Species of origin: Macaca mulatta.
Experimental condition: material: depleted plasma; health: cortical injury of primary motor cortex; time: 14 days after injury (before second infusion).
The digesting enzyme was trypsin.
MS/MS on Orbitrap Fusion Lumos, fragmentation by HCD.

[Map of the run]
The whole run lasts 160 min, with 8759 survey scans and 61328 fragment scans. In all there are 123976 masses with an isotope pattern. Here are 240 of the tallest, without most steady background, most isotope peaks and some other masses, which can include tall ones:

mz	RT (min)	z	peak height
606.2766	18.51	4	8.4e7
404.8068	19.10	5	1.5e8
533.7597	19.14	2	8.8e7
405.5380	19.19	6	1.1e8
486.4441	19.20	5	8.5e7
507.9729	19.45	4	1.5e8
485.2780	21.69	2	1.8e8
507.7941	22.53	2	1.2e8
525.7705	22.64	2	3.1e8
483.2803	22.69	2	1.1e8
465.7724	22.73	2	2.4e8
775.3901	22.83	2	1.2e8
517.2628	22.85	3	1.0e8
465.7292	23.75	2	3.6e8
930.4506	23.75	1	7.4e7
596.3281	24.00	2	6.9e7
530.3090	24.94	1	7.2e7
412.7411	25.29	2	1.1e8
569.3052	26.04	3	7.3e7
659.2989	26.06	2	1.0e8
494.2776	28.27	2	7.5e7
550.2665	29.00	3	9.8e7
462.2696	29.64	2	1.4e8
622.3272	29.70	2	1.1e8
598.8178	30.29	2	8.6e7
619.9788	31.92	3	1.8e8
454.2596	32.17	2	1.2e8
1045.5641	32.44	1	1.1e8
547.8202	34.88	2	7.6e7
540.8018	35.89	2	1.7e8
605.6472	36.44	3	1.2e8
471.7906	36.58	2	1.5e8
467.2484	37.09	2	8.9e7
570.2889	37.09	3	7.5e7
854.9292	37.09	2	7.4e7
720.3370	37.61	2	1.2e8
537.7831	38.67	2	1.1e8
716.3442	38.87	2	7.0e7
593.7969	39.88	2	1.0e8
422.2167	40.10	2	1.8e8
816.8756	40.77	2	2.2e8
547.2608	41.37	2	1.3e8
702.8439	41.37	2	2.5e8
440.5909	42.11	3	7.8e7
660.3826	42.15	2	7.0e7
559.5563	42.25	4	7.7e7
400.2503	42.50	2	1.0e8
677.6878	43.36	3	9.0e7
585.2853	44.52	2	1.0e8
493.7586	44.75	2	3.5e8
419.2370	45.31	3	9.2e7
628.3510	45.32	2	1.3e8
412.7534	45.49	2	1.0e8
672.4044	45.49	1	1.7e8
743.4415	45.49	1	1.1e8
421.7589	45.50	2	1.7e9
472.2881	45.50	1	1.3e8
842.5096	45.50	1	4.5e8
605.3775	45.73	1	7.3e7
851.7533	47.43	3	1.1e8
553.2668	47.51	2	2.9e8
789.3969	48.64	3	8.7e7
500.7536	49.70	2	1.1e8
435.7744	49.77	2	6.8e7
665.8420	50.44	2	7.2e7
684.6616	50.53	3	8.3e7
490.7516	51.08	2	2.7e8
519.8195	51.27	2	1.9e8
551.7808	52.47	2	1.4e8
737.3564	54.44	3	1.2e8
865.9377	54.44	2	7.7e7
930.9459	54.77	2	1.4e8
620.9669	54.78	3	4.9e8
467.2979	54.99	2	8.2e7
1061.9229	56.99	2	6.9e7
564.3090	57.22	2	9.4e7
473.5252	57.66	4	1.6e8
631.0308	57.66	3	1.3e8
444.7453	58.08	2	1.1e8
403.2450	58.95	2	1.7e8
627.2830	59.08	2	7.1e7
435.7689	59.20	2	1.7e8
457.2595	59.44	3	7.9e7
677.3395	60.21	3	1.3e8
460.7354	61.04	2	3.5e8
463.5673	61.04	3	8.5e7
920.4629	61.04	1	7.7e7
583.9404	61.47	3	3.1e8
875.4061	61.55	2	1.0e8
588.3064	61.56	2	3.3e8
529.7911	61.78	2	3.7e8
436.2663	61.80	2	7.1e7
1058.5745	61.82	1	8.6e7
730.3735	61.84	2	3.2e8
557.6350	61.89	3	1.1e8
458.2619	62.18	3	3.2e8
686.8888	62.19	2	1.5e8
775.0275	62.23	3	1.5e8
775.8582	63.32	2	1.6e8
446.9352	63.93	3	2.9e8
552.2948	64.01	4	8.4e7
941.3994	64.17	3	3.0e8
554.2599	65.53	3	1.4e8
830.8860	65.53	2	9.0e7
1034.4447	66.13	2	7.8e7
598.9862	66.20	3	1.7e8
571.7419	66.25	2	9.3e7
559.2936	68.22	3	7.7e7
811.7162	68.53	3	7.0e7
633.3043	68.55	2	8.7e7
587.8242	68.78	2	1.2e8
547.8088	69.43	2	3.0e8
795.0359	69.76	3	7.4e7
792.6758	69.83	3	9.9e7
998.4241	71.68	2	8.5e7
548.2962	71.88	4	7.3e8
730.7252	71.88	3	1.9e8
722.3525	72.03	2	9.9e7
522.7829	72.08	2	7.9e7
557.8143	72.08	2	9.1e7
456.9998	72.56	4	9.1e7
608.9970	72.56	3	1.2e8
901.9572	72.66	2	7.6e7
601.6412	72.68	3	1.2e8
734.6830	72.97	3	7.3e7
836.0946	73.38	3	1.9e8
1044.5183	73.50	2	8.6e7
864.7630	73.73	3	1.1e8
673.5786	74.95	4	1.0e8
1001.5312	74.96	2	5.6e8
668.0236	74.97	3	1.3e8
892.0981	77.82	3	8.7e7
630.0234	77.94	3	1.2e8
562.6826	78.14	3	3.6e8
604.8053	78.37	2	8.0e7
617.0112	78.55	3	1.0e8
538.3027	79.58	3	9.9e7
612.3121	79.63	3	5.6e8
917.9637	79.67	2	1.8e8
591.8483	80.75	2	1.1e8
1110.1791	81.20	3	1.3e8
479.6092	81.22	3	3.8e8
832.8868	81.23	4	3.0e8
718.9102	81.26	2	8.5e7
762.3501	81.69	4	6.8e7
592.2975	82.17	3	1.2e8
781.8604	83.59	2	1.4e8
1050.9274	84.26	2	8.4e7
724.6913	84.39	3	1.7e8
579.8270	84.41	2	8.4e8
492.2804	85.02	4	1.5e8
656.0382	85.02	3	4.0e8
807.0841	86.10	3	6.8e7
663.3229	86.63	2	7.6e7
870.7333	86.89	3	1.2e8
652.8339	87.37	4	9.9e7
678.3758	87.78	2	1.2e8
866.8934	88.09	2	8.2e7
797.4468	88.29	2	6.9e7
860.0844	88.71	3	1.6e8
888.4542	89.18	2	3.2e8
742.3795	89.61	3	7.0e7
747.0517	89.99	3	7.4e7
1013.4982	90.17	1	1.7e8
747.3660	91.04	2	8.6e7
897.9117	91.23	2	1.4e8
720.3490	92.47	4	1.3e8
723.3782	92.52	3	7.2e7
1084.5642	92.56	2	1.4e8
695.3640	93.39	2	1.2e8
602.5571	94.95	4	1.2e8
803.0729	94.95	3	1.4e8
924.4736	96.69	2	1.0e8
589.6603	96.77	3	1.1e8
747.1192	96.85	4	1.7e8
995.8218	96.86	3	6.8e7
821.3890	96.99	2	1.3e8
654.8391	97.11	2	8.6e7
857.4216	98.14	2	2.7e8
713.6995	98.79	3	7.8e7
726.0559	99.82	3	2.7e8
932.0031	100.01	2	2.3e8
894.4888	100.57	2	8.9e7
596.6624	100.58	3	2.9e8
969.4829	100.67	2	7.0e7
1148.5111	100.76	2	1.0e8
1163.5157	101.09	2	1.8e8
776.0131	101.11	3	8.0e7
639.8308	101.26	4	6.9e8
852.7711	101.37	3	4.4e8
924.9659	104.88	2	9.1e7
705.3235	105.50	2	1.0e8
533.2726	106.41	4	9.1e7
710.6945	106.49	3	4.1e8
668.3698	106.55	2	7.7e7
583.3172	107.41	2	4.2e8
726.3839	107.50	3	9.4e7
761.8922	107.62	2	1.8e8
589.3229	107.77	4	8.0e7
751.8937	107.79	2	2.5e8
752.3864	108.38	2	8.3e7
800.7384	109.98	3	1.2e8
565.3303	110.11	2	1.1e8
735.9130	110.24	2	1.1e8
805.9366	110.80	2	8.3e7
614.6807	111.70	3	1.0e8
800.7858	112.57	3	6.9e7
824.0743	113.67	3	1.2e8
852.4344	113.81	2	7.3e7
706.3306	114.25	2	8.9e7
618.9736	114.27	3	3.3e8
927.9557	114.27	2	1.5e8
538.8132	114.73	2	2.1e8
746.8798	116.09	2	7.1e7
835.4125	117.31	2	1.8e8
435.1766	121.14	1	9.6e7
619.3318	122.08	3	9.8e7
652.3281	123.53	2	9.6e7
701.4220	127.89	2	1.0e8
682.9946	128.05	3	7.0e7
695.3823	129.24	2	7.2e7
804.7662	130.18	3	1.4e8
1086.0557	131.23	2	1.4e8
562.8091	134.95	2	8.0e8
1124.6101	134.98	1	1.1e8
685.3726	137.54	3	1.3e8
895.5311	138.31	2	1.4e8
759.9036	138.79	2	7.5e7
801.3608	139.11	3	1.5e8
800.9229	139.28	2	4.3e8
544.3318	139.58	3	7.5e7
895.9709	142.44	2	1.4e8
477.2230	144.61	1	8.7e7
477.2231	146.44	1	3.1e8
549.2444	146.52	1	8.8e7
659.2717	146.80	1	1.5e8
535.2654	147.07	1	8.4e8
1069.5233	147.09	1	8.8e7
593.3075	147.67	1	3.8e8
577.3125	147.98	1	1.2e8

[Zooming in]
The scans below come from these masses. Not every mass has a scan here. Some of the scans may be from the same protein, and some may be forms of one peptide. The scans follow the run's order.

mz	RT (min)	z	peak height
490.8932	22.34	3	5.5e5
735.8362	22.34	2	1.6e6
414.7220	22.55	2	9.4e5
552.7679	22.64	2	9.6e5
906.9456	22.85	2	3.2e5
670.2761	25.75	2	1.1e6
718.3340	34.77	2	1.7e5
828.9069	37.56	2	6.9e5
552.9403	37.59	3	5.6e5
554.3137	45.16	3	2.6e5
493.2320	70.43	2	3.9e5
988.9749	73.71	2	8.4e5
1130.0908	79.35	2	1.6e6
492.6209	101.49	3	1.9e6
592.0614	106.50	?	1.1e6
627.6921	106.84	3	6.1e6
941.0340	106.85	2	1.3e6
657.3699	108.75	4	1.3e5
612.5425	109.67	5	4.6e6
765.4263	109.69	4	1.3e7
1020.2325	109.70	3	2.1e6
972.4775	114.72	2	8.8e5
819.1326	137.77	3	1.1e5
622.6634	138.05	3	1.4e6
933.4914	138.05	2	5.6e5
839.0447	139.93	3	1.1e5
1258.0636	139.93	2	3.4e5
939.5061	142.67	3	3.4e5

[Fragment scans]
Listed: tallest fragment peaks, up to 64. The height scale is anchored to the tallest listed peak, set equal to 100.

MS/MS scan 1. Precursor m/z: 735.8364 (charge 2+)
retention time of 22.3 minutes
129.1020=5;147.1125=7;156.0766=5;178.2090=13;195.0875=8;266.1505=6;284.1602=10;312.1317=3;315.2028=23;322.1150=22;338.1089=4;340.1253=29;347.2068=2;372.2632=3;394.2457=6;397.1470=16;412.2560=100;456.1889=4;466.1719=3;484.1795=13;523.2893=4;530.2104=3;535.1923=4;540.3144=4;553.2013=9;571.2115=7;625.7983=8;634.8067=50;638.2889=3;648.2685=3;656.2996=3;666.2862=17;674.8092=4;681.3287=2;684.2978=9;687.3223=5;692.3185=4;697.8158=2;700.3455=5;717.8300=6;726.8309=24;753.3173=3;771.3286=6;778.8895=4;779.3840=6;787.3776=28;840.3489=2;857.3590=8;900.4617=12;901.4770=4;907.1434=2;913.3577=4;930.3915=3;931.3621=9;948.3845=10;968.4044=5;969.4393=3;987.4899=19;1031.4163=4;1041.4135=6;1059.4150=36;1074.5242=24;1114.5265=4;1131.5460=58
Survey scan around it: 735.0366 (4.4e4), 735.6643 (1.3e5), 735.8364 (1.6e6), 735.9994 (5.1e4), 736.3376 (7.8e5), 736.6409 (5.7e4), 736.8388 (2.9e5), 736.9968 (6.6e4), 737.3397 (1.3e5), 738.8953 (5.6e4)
ID: SDHGSSISC(cam)QPPAK, 0.99
What each peak is:
129.1020=5 = y1-H2O+;147.1125=7 = y1+;156.0766=5 = ?;178.2090=13 = ?;195.0875=8 = int(HG);266.1505=6 = int(PPA);284.1602=10 = ?;312.1317=3 = a3+;315.2028=23 = y3+;322.1150=22 = b3-H2O+;338.1089=4 = ?;340.1253=29 = b3+;347.2068=2 = ?;372.2632=3 = ?;394.2457=6 = y4-H2O+;397.1470=16 = b4+;412.2560=100 = y4+;456.1889=4 = ?;466.1719=3 = b5-H2O+;484.1795=13 = b5+;523.2893=4 = y5-NH3+;530.2104=3 = b10++;535.1923=4 = ?;540.3144=4 = y5+;553.2013=9 = b6-H2O+;571.2115=7 = b6+;625.7983=8 = y12-H2O++;634.8067=50 = y12++;638.2889=3 = ?;648.2685=3 = ?;656.2996=3 = a7+;666.2862=17 = b7-H2O+;674.8092=4 = ?;681.3287=2 = ?;684.2978=9 = b7+;687.3223=5 = ?;692.3185=4 = y13++;697.8158=2 = ?;700.3455=5 = y6+;717.8300=6 = ?;726.8309=24 = prec-H2O++;753.3173=3 = b8-H2O+;771.3286=6 = b8+;778.8895=4 = ?;779.3840=6 = ?;787.3776=28 = y7+;840.3489=2 = ?;857.3590=8 = ?;900.4617=12 = y8+;901.4770=4 = ?;907.1434=2 = ?;913.3577=4 = ?;930.3915=3 = ?;931.3621=9 = b9+;948.3845=10 = ?;968.4044=5 = ?;969.4393=3 = ?;987.4899=19 = y9+;1031.4163=4 = a10+;1041.4135=6 = b10-H2O+;1059.4150=36 = b10+;1074.5242=24 = y10+;1114.5265=4 = y11-NH3+;1131.5460=58 = y11+

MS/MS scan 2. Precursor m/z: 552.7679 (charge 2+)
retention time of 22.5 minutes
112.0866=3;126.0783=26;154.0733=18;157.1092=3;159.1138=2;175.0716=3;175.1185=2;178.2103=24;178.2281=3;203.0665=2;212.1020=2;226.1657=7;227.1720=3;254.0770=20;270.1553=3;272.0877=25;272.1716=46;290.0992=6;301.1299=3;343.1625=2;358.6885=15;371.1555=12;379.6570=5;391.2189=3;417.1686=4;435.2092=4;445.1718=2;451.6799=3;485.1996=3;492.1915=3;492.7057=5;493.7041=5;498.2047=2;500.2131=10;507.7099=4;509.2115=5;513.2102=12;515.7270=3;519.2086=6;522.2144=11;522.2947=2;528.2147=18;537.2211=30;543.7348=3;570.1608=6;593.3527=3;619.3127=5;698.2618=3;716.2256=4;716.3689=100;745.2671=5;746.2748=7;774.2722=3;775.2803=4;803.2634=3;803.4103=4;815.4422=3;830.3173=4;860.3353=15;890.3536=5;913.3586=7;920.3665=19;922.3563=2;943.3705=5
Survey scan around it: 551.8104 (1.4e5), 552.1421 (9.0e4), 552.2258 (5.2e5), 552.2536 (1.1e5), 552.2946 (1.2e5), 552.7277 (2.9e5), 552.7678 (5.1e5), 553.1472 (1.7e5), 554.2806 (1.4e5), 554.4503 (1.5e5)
ID: DSSVPNTGTAR, 0.99
What each peak is:
112.0866=3 = imm R-NH3;126.0783=26 = ?;154.0733=18 = ?;157.1092=3 = y1-H2O+;159.1138=2 = ?;175.0716=3 = a2+;175.1185=2 = y1+;178.2103=24 = ?;178.2281=3 = ?;203.0665=2 = b2+;212.1020=2 = ?;226.1657=7 = ?;227.1720=3 = ?;254.0770=20 = ?;270.1553=3 = ?;272.0877=25 = b3-H2O+;272.1716=46 = ?;290.0992=6 = b3+;301.1299=3 = ?;343.1625=2 = ?;358.6885=15 = y7++;371.1555=12 = b4-H2O+;379.6570=5 = ?;391.2189=3 = ?;417.1686=4 = ?;435.2092=4 = ?;445.1718=2 = ?;451.6799=3 = ?;485.1996=3 = ?;492.1915=3 = ?;492.7057=5 = ?;493.7041=5 = ?;498.2047=2 = ?;500.2131=10 = ?;507.7099=4 = ?;509.2115=5 = ?;513.2102=12 = ?;515.7270=3 = ?;519.2086=6 = ?;522.2144=11 = ?;522.2947=2 = ?;528.2147=18 = ?;537.2211=30 = ?;543.7348=3 = ?;570.1608=6 = ?;593.3527=3 = ?;619.3127=5 = y6+;698.2618=3 = ?;716.2256=4 = ?;716.3689=100 = y7+;745.2671=5 = ?;746.2748=7 = ?;774.2722=3 = ?;775.2803=4 = ?;803.2634=3 = ?;803.4103=4 = ?;815.4422=3 = y8+;830.3173=4 = ?;860.3353=15 = ?;890.3536=5 = ?;913.3586=7 = ?;920.3665=19 = ?;922.3563=2 = ?;943.3705=5 = ?

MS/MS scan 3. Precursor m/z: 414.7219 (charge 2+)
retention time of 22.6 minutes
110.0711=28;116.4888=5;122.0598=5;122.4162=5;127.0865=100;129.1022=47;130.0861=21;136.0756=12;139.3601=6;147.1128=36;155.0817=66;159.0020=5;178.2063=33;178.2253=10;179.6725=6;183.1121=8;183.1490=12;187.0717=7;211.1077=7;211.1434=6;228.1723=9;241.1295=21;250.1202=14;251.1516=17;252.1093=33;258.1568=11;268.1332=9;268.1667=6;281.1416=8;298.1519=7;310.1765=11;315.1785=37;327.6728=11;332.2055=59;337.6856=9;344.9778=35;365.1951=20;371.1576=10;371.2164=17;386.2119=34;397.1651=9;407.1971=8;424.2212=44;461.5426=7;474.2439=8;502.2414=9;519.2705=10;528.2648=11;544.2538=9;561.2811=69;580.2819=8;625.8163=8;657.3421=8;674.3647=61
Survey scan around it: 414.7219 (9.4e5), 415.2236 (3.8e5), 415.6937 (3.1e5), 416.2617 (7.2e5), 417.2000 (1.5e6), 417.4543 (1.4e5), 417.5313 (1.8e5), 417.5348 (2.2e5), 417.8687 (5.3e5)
ID: GPLHNYK, 0.99
What each peak is:
110.0711=28 = imm H;116.4888=5 = ?;122.0598=5 = ?;122.4162=5 = ?;127.0865=100 = a2+;129.1022=47 = y1-H2O+;130.0861=21 = y1-NH3+;136.0756=12 = imm Y;139.3601=6 = ?;147.1128=36 = y1+;155.0817=66 = b2+;159.0020=5 = ?;178.2063=33 = ?;178.2253=10 = ?;179.6725=6 = ?;183.1121=8 = ?;183.1490=12 = int(PL-CO);187.0717=7 = ?;211.1077=7 = ?;211.1434=6 = int(PL);228.1723=9 = ?;241.1295=21 = ?;250.1202=14 = ?;251.1516=17 = int(LH);252.1093=33 = int(HN);258.1568=11 = ?;268.1332=9 = ?;268.1667=6 = b3+;281.1416=8 = y4++;298.1519=7 = ?;310.1765=11 = y2+;315.1785=37 = ?;327.6728=11 = ?;332.2055=59 = ?;337.6856=9 = y5++;344.9778=35 = ?;365.1951=20 = int(LHN);371.1576=10 = ?;371.2164=17 = ?;386.2119=34 = y6++;397.1651=9 = ?;407.1971=8 = y3-NH3+;424.2212=44 = y3+;461.5426=7 = ?;474.2439=8 = ?;502.2414=9 = b5-NH3+;519.2705=10 = b5+;528.2648=11 = ?;544.2538=9 = y4-NH3+;561.2811=69 = y4+;580.2819=8 = ?;625.8163=8 = ?;657.3421=8 = y5-NH3+;674.3647=61 = y5+

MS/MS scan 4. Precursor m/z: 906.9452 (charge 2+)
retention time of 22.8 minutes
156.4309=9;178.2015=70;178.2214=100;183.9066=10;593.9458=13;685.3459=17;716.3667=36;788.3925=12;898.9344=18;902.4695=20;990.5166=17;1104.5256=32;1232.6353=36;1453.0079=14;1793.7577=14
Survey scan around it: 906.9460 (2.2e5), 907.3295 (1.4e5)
ID: DSLQHKDSSVPNTGTAR, 0.90
What each peak is:
156.4309=9 = ?;178.2015=70 = ?;178.2214=100 = ?;183.9066=10 = ?;593.9458=13 = ?;685.3459=17 = y13++;716.3667=36 = y7+;788.3925=12 = ?;898.9344=18 = ?;902.4695=20 = y9+;990.5166=17 = ?;1104.5256=32 = y11+;1232.6353=36 = y12+;1453.0079=14 = ?;1793.7577=14 = ?

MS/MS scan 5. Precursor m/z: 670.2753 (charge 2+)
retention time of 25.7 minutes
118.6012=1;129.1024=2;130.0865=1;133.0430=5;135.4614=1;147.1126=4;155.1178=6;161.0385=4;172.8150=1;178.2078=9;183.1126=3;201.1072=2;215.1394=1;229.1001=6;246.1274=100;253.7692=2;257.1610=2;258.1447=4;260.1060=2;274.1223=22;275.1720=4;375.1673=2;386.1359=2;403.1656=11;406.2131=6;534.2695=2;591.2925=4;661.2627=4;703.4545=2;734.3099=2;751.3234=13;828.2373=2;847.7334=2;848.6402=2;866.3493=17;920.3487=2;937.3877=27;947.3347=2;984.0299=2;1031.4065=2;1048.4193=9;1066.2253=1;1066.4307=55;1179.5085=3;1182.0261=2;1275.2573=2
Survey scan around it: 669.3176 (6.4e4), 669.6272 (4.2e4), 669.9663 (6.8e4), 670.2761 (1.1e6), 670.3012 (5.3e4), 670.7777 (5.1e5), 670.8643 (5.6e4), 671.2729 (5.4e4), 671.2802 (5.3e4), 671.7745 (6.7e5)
ID: C(cam)IEADC(cam)GQMQK, 0.99
What each peak is:
118.6012=1 = ?;129.1024=2 = y1-H2O+;130.0865=1 = y1-NH3+;133.0430=5 = a1+;135.4614=1 = ?;147.1126=4 = y1+;155.1178=6 = ?;161.0385=4 = ?;172.8150=1 = ?;178.2078=9 = ?;183.1126=3 = ?;201.1072=2 = ?;215.1394=1 = ?;229.1001=6 = ?;246.1274=100 = a2+;253.7692=2 = ?;257.1610=2 = y2-H2O+;258.1447=4 = y2-NH3+;260.1060=2 = int(QM);274.1223=22 = b2+;275.1720=4 = y2+;375.1673=2 = a3+;386.1359=2 = ?;403.1656=11 = b3+;406.2131=6 = y3+;534.2695=2 = y4+;591.2925=4 = y5+;661.2627=4 = ?;703.4545=2 = ?;734.3099=2 = ?;751.3234=13 = y6+;828.2373=2 = ?;847.7334=2 = ?;848.6402=2 = ?;866.3493=17 = y7+;920.3487=2 = ?;937.3877=27 = y8+;947.3347=2 = ?;984.0299=2 = ?;1031.4065=2 = ?;1048.4193=9 = y9-H2O+;1066.2253=1 = ?;1066.4307=55 = y9+;1179.5085=3 = y10+;1182.0261=2 = ?;1275.2573=2 = ?

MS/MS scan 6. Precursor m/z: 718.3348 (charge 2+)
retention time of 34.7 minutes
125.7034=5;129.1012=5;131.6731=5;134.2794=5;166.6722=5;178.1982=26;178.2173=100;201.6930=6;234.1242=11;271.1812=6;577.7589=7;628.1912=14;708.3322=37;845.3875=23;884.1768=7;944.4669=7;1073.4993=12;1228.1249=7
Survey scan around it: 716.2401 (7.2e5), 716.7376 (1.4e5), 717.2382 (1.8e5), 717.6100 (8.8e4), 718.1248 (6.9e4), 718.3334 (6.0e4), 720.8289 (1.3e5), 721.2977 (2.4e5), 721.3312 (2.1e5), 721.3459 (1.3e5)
ID: NFTEVHPEYGSR, 0.90
What each peak is:
125.7034=5 = ?;129.1012=5 = ?;131.6731=5 = ?;134.2794=5 = ?;166.6722=5 = ?;178.1982=26 = ?;178.2173=100 = ?;201.6930=6 = ?;234.1242=11 = a2+;271.1812=6 = ?;577.7589=7 = ?;628.1912=14 = ?;708.3322=37 = y6+;845.3875=23 = y7+;884.1768=7 = ?;944.4669=7 = y8+;1073.4993=12 = y9+;1228.1249=7 = ?

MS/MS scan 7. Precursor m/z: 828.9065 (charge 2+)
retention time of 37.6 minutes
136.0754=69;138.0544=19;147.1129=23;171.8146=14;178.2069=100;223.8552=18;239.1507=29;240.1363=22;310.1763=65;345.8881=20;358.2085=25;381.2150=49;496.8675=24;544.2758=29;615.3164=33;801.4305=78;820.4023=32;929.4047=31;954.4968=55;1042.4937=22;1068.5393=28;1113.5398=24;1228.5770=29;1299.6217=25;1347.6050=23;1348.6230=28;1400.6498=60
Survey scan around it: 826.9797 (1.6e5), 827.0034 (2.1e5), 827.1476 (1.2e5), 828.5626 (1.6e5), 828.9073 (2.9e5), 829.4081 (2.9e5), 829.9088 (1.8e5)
ID: KQTAC(cam)NPEIAYAYK, 0.99
What each peak is:
136.0754=69 = imm Y;138.0544=19 = ?;147.1129=23 = y1+;171.8146=14 = ?;178.2069=100 = ?;223.8552=18 = ?;239.1507=29 = b2-H2O+;240.1363=22 = b2-NH3+;310.1763=65 = y2+;345.8881=20 = ?;358.2085=25 = b3+;381.2150=49 = y3+;496.8675=24 = ?;544.2758=29 = y4+;615.3164=33 = y5+;801.4305=78 = ?;820.4023=32 = prec-NH3++;929.4047=31 = b8+;954.4968=55 = y8+;1042.4937=22 = b9+;1068.5393=28 = y9+;1113.5398=24 = b10+;1228.5770=29 = y10+;1299.6217=25 = y11+;1347.6050=23 = ?;1348.6230=28 = ?;1400.6498=60 = y12+

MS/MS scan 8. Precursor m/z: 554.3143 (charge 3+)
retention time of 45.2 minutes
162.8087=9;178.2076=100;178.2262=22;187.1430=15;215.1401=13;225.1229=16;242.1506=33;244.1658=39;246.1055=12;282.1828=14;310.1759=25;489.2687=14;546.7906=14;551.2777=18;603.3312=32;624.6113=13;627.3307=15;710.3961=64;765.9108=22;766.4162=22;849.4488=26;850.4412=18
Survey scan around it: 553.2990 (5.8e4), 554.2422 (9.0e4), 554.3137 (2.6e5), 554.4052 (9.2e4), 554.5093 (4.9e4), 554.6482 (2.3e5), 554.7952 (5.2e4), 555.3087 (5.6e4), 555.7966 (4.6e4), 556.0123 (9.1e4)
ID: IQTLLDKYNAEKPK, 0.90
What each peak is:
162.8087=9 = ?;178.2076=100 = ?;178.2262=22 = ?;187.1430=15 = int(TL-CO);215.1401=13 = int(TL);225.1229=16 = b2-NH3+;242.1506=33 = b2+;244.1658=39 = y2+;246.1055=12 = ?;282.1828=14 = ?;310.1759=25 = ?;489.2687=14 = ?;546.7906=14 = y9++;551.2777=18 = ?;603.3312=32 = y10++;624.6113=13 = ?;627.3307=15 = ?;710.3961=64 = y12++;765.9108=22 = y13-NH3++;766.4162=22 = y13-NH3++ isotope;849.4488=26 = y7+;850.4412=18 = ?

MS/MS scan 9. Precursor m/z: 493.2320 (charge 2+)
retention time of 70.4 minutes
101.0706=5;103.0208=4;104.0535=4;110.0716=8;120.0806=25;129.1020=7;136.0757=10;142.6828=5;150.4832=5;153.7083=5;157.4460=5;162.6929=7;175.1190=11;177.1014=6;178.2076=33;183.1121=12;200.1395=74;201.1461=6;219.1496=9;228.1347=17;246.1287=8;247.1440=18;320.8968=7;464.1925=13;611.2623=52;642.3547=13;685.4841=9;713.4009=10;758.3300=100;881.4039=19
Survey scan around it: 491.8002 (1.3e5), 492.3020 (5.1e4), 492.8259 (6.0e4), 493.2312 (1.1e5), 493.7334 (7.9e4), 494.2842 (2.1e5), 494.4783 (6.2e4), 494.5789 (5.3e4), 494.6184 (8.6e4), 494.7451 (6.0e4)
ID: NLFFC(cam)ER, 0.95
What each peak is:
101.0706=5 = ?;103.0208=4 = ?;104.0535=4 = ?;110.0716=8 = ?;120.0806=25 = imm F;129.1020=7 = ?;136.0757=10 = ?;142.6828=5 = ?;150.4832=5 = ?;153.7083=5 = ?;157.4460=5 = ?;162.6929=7 = ?;175.1190=11 = y1+;177.1014=6 = ?;178.2076=33 = ?;183.1121=12 = ?;200.1395=74 = a2+;201.1461=6 = ?;219.1496=9 = ?;228.1347=17 = b2+;246.1287=8 = ?;247.1440=18 = ?;320.8968=7 = ?;464.1925=13 = y3+;611.2623=52 = y4+;642.3547=13 = ?;685.4841=9 = ?;713.4009=10 = ?;758.3300=100 = y5+;881.4039=19 = ?

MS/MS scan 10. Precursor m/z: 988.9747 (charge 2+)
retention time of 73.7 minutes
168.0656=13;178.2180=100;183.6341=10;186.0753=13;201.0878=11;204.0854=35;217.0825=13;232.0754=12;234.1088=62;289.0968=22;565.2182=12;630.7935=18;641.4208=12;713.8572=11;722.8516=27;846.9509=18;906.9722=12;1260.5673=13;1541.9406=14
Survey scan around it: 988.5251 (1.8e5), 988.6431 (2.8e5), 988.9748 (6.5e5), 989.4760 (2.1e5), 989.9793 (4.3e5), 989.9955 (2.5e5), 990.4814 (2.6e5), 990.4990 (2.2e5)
ID: C(cam)AGPEAM(ox)KGQTLLAVAESQ, 0.90
What each peak is:
168.0656=13 = ?;178.2180=100 = ?;183.6341=10 = ?;186.0753=13 = ?;201.0878=11 = int(EA);204.0854=35 = ?;217.0825=13 = y2-NH3+;232.0754=12 = b2+;234.1088=62 = y2+;289.0968=22 = b3+;565.2182=12 = ?;630.7935=18 = b12++;641.4208=12 = ?;713.8572=11 = ?;722.8516=27 = b14++;846.9509=18 = ?;906.9722=12 = ?;1260.5673=13 = b12+;1541.9406=14 = ?

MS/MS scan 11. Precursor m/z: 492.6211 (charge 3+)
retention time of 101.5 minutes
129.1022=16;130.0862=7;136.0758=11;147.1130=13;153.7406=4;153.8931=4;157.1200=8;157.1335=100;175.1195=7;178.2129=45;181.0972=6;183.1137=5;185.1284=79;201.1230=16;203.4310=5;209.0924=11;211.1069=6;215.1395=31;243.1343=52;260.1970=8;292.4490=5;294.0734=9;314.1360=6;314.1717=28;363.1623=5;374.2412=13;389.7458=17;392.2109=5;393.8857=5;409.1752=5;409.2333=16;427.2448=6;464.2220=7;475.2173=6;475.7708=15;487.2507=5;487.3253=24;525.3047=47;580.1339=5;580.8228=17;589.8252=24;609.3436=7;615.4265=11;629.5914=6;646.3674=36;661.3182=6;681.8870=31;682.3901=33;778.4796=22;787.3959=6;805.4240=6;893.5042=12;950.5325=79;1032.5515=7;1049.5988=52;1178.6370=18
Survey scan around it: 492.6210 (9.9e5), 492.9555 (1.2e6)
ID: IALEVGDYKINLK, 0.99
What each peak is:
129.1022=16 = y1-H2O+;130.0862=7 = y1-NH3+;136.0758=11 = imm Y;147.1130=13 = y1+;153.7406=4 = ?;153.8931=4 = ?;157.1200=8 = ?;157.1335=100 = a2+;175.1195=7 = ?;178.2129=45 = ?;181.0972=6 = ?;183.1137=5 = ?;185.1284=79 = b2+;201.1230=16 = ?;203.4310=5 = ?;209.0924=11 = ?;211.1069=6 = ?;215.1395=31 = int(LE-CO);243.1343=52 = int(LE);260.1970=8 = y2+;292.4490=5 = ?;294.0734=9 = ?;314.1360=6 = ?;314.1717=28 = int(ALE);363.1623=5 = ?;374.2412=13 = y3+;389.7458=17 = y6++;392.2109=5 = ?;393.8857=5 = ?;409.1752=5 = ?;409.2333=16 = ?;427.2448=6 = ?;464.2220=7 = ?;475.2173=6 = ?;475.7708=15 = y8++;487.2507=5 = ?;487.3253=24 = y4+;525.3047=47 = y9++;580.1339=5 = ?;580.8228=17 = y10-H2O++;589.8252=24 = y10++;609.3436=7 = ?;615.4265=11 = y5+;629.5914=6 = ?;646.3674=36 = y11++;661.3182=6 = ?;681.8870=31 = y12++;682.3901=33 = y12++ isotope;778.4796=22 = y6+;787.3959=6 = ?;805.4240=6 = ?;893.5042=12 = y7+;950.5325=79 = y8+;1032.5515=7 = ?;1049.5988=52 = y9+;1178.6370=18 = y10+

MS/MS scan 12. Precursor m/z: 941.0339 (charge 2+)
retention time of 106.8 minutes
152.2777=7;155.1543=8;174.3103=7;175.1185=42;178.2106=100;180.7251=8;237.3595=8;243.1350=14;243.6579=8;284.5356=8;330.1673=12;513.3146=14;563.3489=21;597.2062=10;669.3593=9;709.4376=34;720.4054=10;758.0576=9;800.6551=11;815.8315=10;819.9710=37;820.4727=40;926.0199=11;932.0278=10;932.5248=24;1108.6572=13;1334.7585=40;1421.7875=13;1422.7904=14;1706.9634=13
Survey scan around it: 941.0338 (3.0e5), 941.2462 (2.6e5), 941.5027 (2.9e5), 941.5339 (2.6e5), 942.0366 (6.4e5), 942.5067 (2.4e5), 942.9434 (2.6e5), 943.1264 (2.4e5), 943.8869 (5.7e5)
ID: LESLSPEFLRPVPQLR, 0.90
What each peak is:
152.2777=7 = ?;155.1543=8 = ?;174.3103=7 = ?;175.1185=42 = y1+;178.2106=100 = ?;180.7251=8 = ?;237.3595=8 = ?;243.1350=14 = b2+;243.6579=8 = ?;284.5356=8 = ?;330.1673=12 = b3+;513.3146=14 = y4+;563.3489=21 = y9++;597.2062=10 = ?;669.3593=9 = ?;709.4376=34 = y6+;720.4054=10 = ?;758.0576=9 = ?;800.6551=11 = ?;815.8315=10 = ?;819.9710=37 = y14++;820.4727=40 = y14++ isotope;926.0199=11 = ?;932.0278=10 = prec-H2O++;932.5248=24 = prec-NH3++;1108.6572=13 = y9-NH3+;1334.7585=40 = y11-NH3+;1421.7875=13 = y12-NH3+;1422.7904=14 = y12-NH3+ isotope;1706.9634=13 = b15+

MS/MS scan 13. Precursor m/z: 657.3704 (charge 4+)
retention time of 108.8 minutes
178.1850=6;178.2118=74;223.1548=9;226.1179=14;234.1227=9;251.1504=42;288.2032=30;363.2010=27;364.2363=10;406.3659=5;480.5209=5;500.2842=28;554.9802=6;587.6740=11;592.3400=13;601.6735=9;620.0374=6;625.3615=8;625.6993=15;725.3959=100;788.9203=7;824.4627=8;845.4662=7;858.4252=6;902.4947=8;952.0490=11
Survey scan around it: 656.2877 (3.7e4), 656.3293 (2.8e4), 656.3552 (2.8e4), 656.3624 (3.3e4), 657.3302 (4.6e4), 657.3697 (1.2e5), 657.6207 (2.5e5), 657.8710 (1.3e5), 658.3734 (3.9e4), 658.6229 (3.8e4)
ID: LHLEGN(deam)KLQELGKDLLVPQPDLR, 0.65; LHLEGNKLQ(deam)ELGKDLLVPQPDLR, 0.10
What each peak is (top candidate):
178.1850=6 = ?;178.2118=74 = ?;223.1548=9 = a2+;226.1179=14 = int(PQ);234.1227=9 = ?;251.1504=42 = b2+;288.2032=30 = y2+;363.2010=27 = y6++;364.2363=10 = b3+;406.3659=5 = ?;480.5209=5 = ?;500.2842=28 = y4+;554.9802=6 = ?;587.6740=11 = ?;592.3400=13 = ?;601.6735=9 = b16+++;620.0374=6 = ?;625.3615=8 = ?;625.6993=15 = ?;725.3959=100 = y6+;788.9203=7 = b14++;824.4627=8 = y7+;845.4662=7 = b15++;858.4252=6 = ?;902.4947=8 = ?;952.0490=11 = ?

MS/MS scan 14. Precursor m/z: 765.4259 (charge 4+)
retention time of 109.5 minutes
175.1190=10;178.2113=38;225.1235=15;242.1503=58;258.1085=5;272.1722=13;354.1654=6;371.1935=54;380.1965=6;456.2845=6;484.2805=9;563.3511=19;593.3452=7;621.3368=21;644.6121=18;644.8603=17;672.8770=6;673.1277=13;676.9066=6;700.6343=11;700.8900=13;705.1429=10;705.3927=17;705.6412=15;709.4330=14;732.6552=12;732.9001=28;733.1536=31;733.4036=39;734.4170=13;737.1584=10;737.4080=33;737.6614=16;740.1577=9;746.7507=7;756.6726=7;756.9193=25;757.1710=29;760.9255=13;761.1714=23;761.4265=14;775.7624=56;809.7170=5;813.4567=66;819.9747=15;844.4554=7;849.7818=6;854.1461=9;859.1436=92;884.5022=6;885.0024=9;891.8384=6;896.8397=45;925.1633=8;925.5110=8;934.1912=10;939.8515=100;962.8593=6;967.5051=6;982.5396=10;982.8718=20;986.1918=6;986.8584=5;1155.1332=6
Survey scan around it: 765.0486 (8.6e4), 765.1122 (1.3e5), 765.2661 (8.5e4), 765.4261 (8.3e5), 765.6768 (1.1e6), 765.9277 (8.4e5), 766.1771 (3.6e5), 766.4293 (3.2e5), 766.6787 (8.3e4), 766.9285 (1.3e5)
Compared with scan 12, the neutral mass is about 1177.62 Da heavier. The peaks in common include scan 12's y1+, y6+, y9++ and y14++.
ID: LQELHLSSNRLESLSPEFLRPVPQLR, 0.90
What each peak is:
175.1190=10 = y1+;178.2113=38 = ?;225.1235=15 = b2-NH3+;242.1503=58 = b2+;258.1085=5 = int(QE);272.1722=13 = ?;354.1654=6 = b3-NH3+;371.1935=54 = b3+;380.1965=6 = int(ELH);456.2845=6 = a4+;484.2805=9 = b4+;563.3511=19 = y9++;593.3452=7 = a5+;621.3368=21 = b5+;644.6121=18 = ?;644.8603=17 = ?;672.8770=6 = y23++++;673.1277=13 = y23++++ isotope;676.9066=6 = ?;700.6343=11 = ?;700.8900=13 = ?;705.1429=10 = y24++++;705.3927=17 = y24++++ isotope;705.6412=15 = y24++++ 2nd isotope;709.4330=14 = y6+;732.6552=12 = ?;732.9001=28 = ?;733.1536=31 = ?;733.4036=39 = ?;734.4170=13 = b6+;737.1584=10 = y25++++;737.4080=33 = y25++++ isotope;737.6614=16 = y25++++ 2nd isotope;740.1577=9 = ?;746.7507=7 = y19+++;756.6726=7 = ?;756.9193=25 = ?;757.1710=29 = ?;760.9255=13 = prec-H2O++++;761.1714=23 = prec-NH3++++;761.4265=14 = prec-NH3++++ isotope;775.7624=56 = y20+++;809.7170=5 = ?;813.4567=66 = y21+++;819.9747=15 = y14++;844.4554=7 = ?;849.7818=6 = ?;854.1461=9 = ?;859.1436=92 = y22+++;884.5022=6 = ?;885.0024=9 = ?;891.8384=6 = ?;896.8397=45 = y23+++;925.1633=8 = ?;925.5110=8 = ?;934.1912=10 = ?;939.8515=100 = y24+++;962.8593=6 = ?;967.5051=6 = b17++;982.5396=10 = y25+++;982.8718=20 = y25+++ isotope;986.1918=6 = ?;986.8584=5 = ?;1155.1332=6 = ?

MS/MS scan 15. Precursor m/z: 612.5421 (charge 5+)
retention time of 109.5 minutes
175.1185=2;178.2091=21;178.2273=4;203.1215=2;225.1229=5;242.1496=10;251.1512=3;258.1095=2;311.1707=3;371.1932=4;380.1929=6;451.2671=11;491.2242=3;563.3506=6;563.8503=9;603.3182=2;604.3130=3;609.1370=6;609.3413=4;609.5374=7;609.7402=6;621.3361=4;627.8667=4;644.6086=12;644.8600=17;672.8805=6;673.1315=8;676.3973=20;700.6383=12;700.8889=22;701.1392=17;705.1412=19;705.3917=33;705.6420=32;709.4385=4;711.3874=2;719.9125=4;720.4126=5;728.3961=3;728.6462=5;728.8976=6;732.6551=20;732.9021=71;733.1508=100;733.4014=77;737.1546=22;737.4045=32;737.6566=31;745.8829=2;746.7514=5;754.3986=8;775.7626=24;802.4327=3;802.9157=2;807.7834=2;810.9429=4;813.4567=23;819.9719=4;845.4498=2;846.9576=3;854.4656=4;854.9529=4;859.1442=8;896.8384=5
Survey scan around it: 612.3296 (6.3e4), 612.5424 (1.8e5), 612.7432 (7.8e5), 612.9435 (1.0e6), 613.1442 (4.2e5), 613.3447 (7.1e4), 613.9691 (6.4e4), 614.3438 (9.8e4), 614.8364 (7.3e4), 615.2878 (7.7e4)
The same neutral mass as scan 14, at another charge and at about the same time. The peaks in common include that scan's y6+, y9++, y14++, y19+++, y20+++, y21+++, y22+++ and y23+++.
ID: LQELHLSSNRLESLSPEFLRPVPQLR, 0.99
What each peak is:
175.1185=2 = y1+;178.2091=21 = ?;178.2273=4 = ?;203.1215=2 = ?;225.1229=5 = b2-NH3+;242.1496=10 = b2+;251.1512=3 = ?;258.1095=2 = ?;311.1707=3 = b5++;371.1932=4 = b3+;380.1929=6 = int(ELH);451.2671=11 = y11+++;491.2242=3 = ?;563.3506=6 = y9++;563.8503=9 = y9++ isotope;603.3182=2 = ?;604.3130=3 = b5-NH3+;609.1370=6 = prec-NH3^5;609.3413=4 = prec-NH3^5 isotope;609.5374=7 = prec-NH3^5 2nd isotope;609.7402=6 = prec-NH3^5 3rd isotope;621.3361=4 = b5+;627.8667=4 = y10++;644.6086=12 = ?;644.8600=17 = ?;672.8805=6 = ?;673.1315=8 = ?;676.3973=20 = y11++;700.6383=12 = ?;700.8889=22 = ?;701.1392=17 = ?;705.1412=19 = ?;705.3917=33 = ?;705.6420=32 = ?;709.4385=4 = y6+;711.3874=2 = ?;719.9125=4 = y12++;720.4126=5 = y12++ isotope;728.3961=3 = ?;728.6462=5 = ?;728.8976=6 = ?;732.6551=20 = ?;732.9021=71 = ?;733.1508=100 = ?;733.4014=77 = ?;737.1546=22 = ?;737.4045=32 = ?;737.6566=31 = ?;745.8829=2 = b13-NH3++;746.7514=5 = y19+++;754.3986=8 = b13++;775.7626=24 = y20+++;802.4327=3 = b14-NH3++;802.9157=2 = ?;807.7834=2 = ?;810.9429=4 = b14++;813.4567=23 = y21+++;819.9719=4 = y14++;845.4498=2 = b15-H2O++;846.9576=3 = ?;854.4656=4 = ?;854.9529=4 = ?;859.1442=8 = y22+++;896.8384=5 = y23+++

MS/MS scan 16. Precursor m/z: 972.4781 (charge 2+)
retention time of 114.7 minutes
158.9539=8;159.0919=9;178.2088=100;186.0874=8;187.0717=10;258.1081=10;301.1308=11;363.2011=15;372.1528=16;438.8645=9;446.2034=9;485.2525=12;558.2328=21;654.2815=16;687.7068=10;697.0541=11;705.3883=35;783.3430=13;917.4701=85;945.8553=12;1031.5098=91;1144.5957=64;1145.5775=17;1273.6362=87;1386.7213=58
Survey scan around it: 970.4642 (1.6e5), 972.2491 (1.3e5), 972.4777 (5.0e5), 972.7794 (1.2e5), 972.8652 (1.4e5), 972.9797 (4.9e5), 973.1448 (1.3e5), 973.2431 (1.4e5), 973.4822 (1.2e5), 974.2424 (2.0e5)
ID: DAANWLEINPDTGAISTR, 0.99
What each peak is:
158.9539=8 = ?;159.0919=9 = imm W;178.2088=100 = ?;186.0874=8 = int(AN);187.0717=10 = b2+;258.1081=10 = b3+;301.1308=11 = int(NW);363.2011=15 = y3+;372.1528=16 = b4+;438.8645=9 = ?;446.2034=9 = ?;485.2525=12 = int(ANWL);558.2328=21 = b5+;654.2815=16 = b6-NH3+;687.7068=10 = ?;697.0541=11 = ?;705.3883=35 = y7+;783.3430=13 = ?;917.4701=85 = y9+;945.8553=12 = ?;1031.5098=91 = y10+;1144.5957=64 = y11+;1145.5775=17 = ?;1273.6362=87 = y12+;1386.7213=58 = y13+

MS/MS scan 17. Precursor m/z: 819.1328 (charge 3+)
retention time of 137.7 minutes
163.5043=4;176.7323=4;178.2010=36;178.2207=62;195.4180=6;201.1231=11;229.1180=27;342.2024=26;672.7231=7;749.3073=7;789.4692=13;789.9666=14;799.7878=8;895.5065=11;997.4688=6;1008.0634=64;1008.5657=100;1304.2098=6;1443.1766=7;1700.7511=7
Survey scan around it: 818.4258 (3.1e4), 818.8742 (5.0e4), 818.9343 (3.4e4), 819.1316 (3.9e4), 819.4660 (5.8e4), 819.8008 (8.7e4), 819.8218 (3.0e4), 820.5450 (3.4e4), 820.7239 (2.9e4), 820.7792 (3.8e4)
ID: DLLVPQPDLRYLFLNGNKLAR, 0.90
What each peak is:
163.5043=4 = ?;176.7323=4 = ?;178.2010=36 = ?;178.2207=62 = ?;195.4180=6 = ?;201.1231=11 = a2+;229.1180=27 = b2+;342.2024=26 = b3+;672.7231=7 = ?;749.3073=7 = ?;789.4692=13 = y13++;789.9666=14 = y13++ isotope;799.7878=8 = ?;895.5065=11 = y15++;997.4688=6 = ?;1008.0634=64 = y17++;1008.5657=100 = y17++ isotope;1304.2098=6 = ?;1443.1766=7 = ?;1700.7511=7 = ?

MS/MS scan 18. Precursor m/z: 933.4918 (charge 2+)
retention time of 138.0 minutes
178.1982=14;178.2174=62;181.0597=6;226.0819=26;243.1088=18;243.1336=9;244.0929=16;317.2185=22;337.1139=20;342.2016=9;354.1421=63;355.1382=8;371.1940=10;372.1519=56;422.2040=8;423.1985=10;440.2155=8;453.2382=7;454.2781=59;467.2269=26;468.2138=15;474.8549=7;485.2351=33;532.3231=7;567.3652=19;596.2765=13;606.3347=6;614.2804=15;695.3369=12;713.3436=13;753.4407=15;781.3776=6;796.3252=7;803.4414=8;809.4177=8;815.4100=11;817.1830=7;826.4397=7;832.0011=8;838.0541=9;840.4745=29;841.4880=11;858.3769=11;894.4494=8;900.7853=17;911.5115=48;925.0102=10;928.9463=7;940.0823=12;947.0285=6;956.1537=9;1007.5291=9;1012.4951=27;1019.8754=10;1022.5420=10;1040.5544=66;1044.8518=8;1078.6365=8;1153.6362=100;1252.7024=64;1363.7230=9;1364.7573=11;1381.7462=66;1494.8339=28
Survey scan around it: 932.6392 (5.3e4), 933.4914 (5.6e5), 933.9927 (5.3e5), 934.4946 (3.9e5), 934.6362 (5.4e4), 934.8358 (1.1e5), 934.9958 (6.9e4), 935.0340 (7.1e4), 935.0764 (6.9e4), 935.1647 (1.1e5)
ID: ENQLEVLEASWLHGLK, 0.99
What each peak is:
178.1982=14 = ?;178.2174=62 = ?;181.0597=6 = ?;226.0819=26 = b2-H2O+;243.1088=18 = int(NQ);243.1336=9 = int(LE);244.0929=16 = b2+;317.2185=22 = y3+;337.1139=20 = ?;342.2016=9 = int(LEV);354.1421=63 = b3-H2O+;355.1382=8 = ?;371.1940=10 = int(QLE);372.1519=56 = b3+;422.2040=8 = ?;423.1985=10 = ?;440.2155=8 = ?;453.2382=7 = ?;454.2781=59 = y4+;467.2269=26 = b4-H2O+;468.2138=15 = b4-NH3+;474.8549=7 = ?;485.2351=33 = b4+;532.3231=7 = ?;567.3652=19 = y5+;596.2765=13 = ?;606.3347=6 = ?;614.2804=15 = b5+;695.3369=12 = b6-H2O+;713.3436=13 = b6+;753.4407=15 = y6+;781.3776=6 = ?;796.3252=7 = ?;803.4414=8 = y14-NH3++;809.4177=8 = ?;815.4100=11 = ?;817.1830=7 = ?;826.4397=7 = b7+;832.0011=8 = ?;838.0541=9 = ?;840.4745=29 = y7+;841.4880=11 = ?;858.3769=11 = ?;894.4494=8 = ?;900.7853=17 = ?;911.5115=48 = y8+;925.0102=10 = ?;928.9463=7 = ?;940.0823=12 = ?;947.0285=6 = ?;956.1537=9 = ?;1007.5291=9 = ?;1012.4951=27 = ?;1019.8754=10 = ?;1022.5420=10 = y9-H2O+;1040.5544=66 = y9+;1044.8518=8 = ?;1078.6365=8 = ?;1153.6362=100 = y10+;1252.7024=64 = y11+;1363.7230=9 = ?;1364.7573=11 = ?;1381.7462=66 = y12+;1494.8339=28 = y13+

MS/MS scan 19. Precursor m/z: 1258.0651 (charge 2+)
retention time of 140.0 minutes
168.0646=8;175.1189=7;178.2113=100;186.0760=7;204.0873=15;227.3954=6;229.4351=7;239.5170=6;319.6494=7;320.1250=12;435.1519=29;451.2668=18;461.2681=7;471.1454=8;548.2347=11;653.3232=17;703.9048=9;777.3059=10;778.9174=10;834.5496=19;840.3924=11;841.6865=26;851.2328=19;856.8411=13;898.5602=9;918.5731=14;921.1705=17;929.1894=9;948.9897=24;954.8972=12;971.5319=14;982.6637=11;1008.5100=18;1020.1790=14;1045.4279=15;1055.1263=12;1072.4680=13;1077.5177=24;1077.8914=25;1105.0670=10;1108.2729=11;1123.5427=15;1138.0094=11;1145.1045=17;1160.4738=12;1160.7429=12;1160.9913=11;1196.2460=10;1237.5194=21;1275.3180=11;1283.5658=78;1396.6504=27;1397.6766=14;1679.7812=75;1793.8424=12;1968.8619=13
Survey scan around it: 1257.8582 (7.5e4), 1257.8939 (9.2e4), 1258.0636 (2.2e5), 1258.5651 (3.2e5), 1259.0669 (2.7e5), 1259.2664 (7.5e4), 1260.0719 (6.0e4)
ID: DGFDISSNPWIC(cam)DQNLSDLYR, 0.99
What each peak is:
168.0646=8 = ?;175.1189=7 = y1+;178.2113=100 = ?;186.0760=7 = ?;204.0873=15 = ?;227.3954=6 = ?;229.4351=7 = ?;239.5170=6 = ?;319.6494=7 = ?;320.1250=12 = b3+;435.1519=29 = b4+;451.2668=18 = y3+;461.2681=7 = ?;471.1454=8 = ?;548.2347=11 = b5+;653.3232=17 = y5+;703.9048=9 = ?;777.3059=10 = ?;778.9174=10 = ?;834.5496=19 = ?;840.3924=11 = y13++;841.6865=26 = ?;851.2328=19 = ?;856.8411=13 = ?;898.5602=9 = ?;918.5731=14 = ?;921.1705=17 = ?;929.1894=9 = ?;948.9897=24 = ?;954.8972=12 = ?;971.5319=14 = ?;982.6637=11 = ?;1008.5100=18 = y8+;1020.1790=14 = ?;1045.4279=15 = ?;1055.1263=12 = ?;1072.4680=13 = ?;1077.5177=24 = ?;1077.8914=25 = ?;1105.0670=10 = ?;1108.2729=11 = ?;1123.5427=15 = y9+;1138.0094=11 = ?;1145.1045=17 = ?;1160.4738=12 = ?;1160.7429=12 = ?;1160.9913=11 = ?;1196.2460=10 = ?;1237.5194=21 = ?;1275.3180=11 = ?;1283.5658=78 = y10+;1396.6504=27 = y11+;1397.6766=14 = ?;1679.7812=75 = y13+;1793.8424=12 = y14+;1968.8619=13 = ?

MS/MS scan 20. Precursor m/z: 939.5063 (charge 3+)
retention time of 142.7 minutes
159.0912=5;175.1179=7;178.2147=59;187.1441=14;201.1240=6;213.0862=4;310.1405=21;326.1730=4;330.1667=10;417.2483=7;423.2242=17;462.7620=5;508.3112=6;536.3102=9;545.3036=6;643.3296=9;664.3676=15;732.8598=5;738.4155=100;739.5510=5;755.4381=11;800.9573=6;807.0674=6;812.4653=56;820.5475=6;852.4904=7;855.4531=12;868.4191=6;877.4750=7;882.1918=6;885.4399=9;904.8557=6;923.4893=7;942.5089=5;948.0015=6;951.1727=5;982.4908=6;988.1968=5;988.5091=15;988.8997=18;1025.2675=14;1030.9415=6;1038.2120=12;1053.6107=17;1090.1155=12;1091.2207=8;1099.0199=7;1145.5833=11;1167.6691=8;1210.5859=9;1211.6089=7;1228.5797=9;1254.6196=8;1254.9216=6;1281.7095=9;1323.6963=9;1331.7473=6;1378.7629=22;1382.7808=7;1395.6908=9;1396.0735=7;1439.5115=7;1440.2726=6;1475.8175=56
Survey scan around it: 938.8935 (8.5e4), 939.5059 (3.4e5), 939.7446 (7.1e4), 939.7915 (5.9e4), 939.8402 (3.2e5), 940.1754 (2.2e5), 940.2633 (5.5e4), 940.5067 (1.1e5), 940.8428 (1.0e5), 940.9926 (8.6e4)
ID: TLDLAENQLETLPPDLLQGPLQLER, 0.99
What each peak is:
159.0912=5 = ?;175.1179=7 = y1+;178.2147=59 = ?;187.1441=14 = a2+;201.1240=6 = ?;213.0862=4 = int(PD);310.1405=21 = int(PPD);326.1730=4 = int(PDL);330.1667=10 = b3+;417.2483=7 = y3+;423.2242=17 = int(LPPD);462.7620=5 = ?;508.3112=6 = ?;536.3102=9 = int(PPDLL);545.3036=6 = y4+;643.3296=9 = b6+;664.3676=15 = int(PPDLLQ);732.8598=5 = ?;738.4155=100 = y13++;739.5510=5 = ?;755.4381=11 = y6+;800.9573=6 = ?;807.0674=6 = ?;812.4653=56 = y7+;820.5475=6 = ?;852.4904=7 = ?;855.4531=12 = ?;868.4191=6 = b8-NH3+;877.4750=7 = ?;882.1918=6 = ?;885.4399=9 = b8+;904.8557=6 = ?;923.4893=7 = y8-NH3+;942.5089=5 = ?;948.0015=6 = ?;951.1727=5 = ?;982.4908=6 = ?;988.1968=5 = ?;988.5091=15 = ?;988.8997=18 = ?;1025.2675=14 = ?;1030.9415=6 = ?;1038.2120=12 = ?;1053.6107=17 = y9+;1090.1155=12 = ?;1091.2207=8 = ?;1099.0199=7 = ?;1145.5833=11 = ?;1167.6691=8 = ?;1210.5859=9 = b11-H2O+;1211.6089=7 = ?;1228.5797=9 = ?;1254.6196=8 = ?;1254.9216=6 = ?;1281.7095=9 = y11+;1323.6963=9 = b12-H2O+;1331.7473=6 = ?;1378.7629=22 = y12+;1382.7808=7 = ?;1395.6908=9 = ?;1396.0735=7 = ?;1439.5115=7 = ?;1440.2726=6 = ?;1475.8175=56 = y13+

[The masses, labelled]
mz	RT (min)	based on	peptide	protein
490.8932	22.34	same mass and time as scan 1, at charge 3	SDHGSSISC(cam)QPPAK	LRG1
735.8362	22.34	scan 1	SDHGSSISC(cam)QPPAK	LRG1
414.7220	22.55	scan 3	GPLHNYK	Complement C5 (F7GHV1)
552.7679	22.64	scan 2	DSSVPNTGTAR	Complement C5 (F7GHV1)
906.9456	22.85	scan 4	DSLQHKDSSVPNTGTAR	Complement C5 (F7GHV1)
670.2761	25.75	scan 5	C(cam)IEADC(cam)GQMQK	Complement C5 (F7GHV1)
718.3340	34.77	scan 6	NFTEVHPEYGSR	Catalase (A0A8J8Y0E8)
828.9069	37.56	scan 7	KQTAC(cam)NPEIAYAYK	Complement C5 (F7GHV1)
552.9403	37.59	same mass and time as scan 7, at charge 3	KQTAC(cam)NPEIAYAYK	Complement C5 (F7GHV1)
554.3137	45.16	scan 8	IQTLLDKYNAEKPK	Catalase (A0A8J8Y0E8)
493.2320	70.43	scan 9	NLFFC(cam)ER	CDH1
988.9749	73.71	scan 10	C(cam)AGPEAM(ox)KGQTLLAVAESQ	LRG1
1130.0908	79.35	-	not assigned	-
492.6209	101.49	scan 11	IALEVGDYKINLK	CDH1
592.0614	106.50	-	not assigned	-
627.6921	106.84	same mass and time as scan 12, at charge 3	LESLSPEFLRPVPQLR	LRG1
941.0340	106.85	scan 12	LESLSPEFLRPVPQLR	LRG1
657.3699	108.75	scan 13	LHLEGN(deam)KLQELGKDLLVPQPDLR (uncertain)	LRG1, if the peptide is right
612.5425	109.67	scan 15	LQELHLSSNRLESLSPEFLRPVPQLR	LRG1
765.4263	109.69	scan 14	LQELHLSSNRLESLSPEFLRPVPQLR	LRG1
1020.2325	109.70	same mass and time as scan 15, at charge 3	LQELHLSSNRLESLSPEFLRPVPQLR	LRG1
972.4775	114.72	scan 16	DAANWLEINPDTGAISTR	CDH1
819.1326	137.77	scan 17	DLLVPQPDLRYLFLNGNKLAR	LRG1
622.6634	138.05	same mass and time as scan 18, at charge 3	ENQLEVLEASWLHGLK	LRG1
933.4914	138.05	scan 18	ENQLEVLEASWLHGLK	LRG1
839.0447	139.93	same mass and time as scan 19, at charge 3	DGFDISSNPWIC(cam)DQNLSDLYR	LRG1
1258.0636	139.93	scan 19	DGFDISSNPWIC(cam)DQNLSDLYR	LRG1
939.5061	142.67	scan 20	TLDLAENQLETLPPDLLQGPLQLER	LRG1

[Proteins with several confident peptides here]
- Scans 1, 10, 12, 14, 15, 17, 18, 19 and 20: 8 peptides of Leucine rich alpha-2-glycoprotein 1 (LRG1, F7HCV8). These scans cover residues 84-97, 130-155, 185-200, 228-252, 266-286, 328-348 and 365-383 of its 383 residues. Scan 13 may belong here too.
- Scans 2, 3, 4, 5 and 7: 5 peptides of Complement C5 (C5, F7GHV1). These scans cover residues 1230-1246, 1321-1327, 1527-1537 and 1549-1562 of its 1676 residues.
- Scans 6 and 8: 2 peptides of Catalase (EGK_06360, A0A8J8Y0E8). These scans cover residues 481-506 of its 527 residues.
- Scans 9, 11 and 16: 3 peptides of Cadherin-1 (CDH1, F7H4U0). These scans cover residues 528-545, 599-605 and 656-668 of its 882 residues.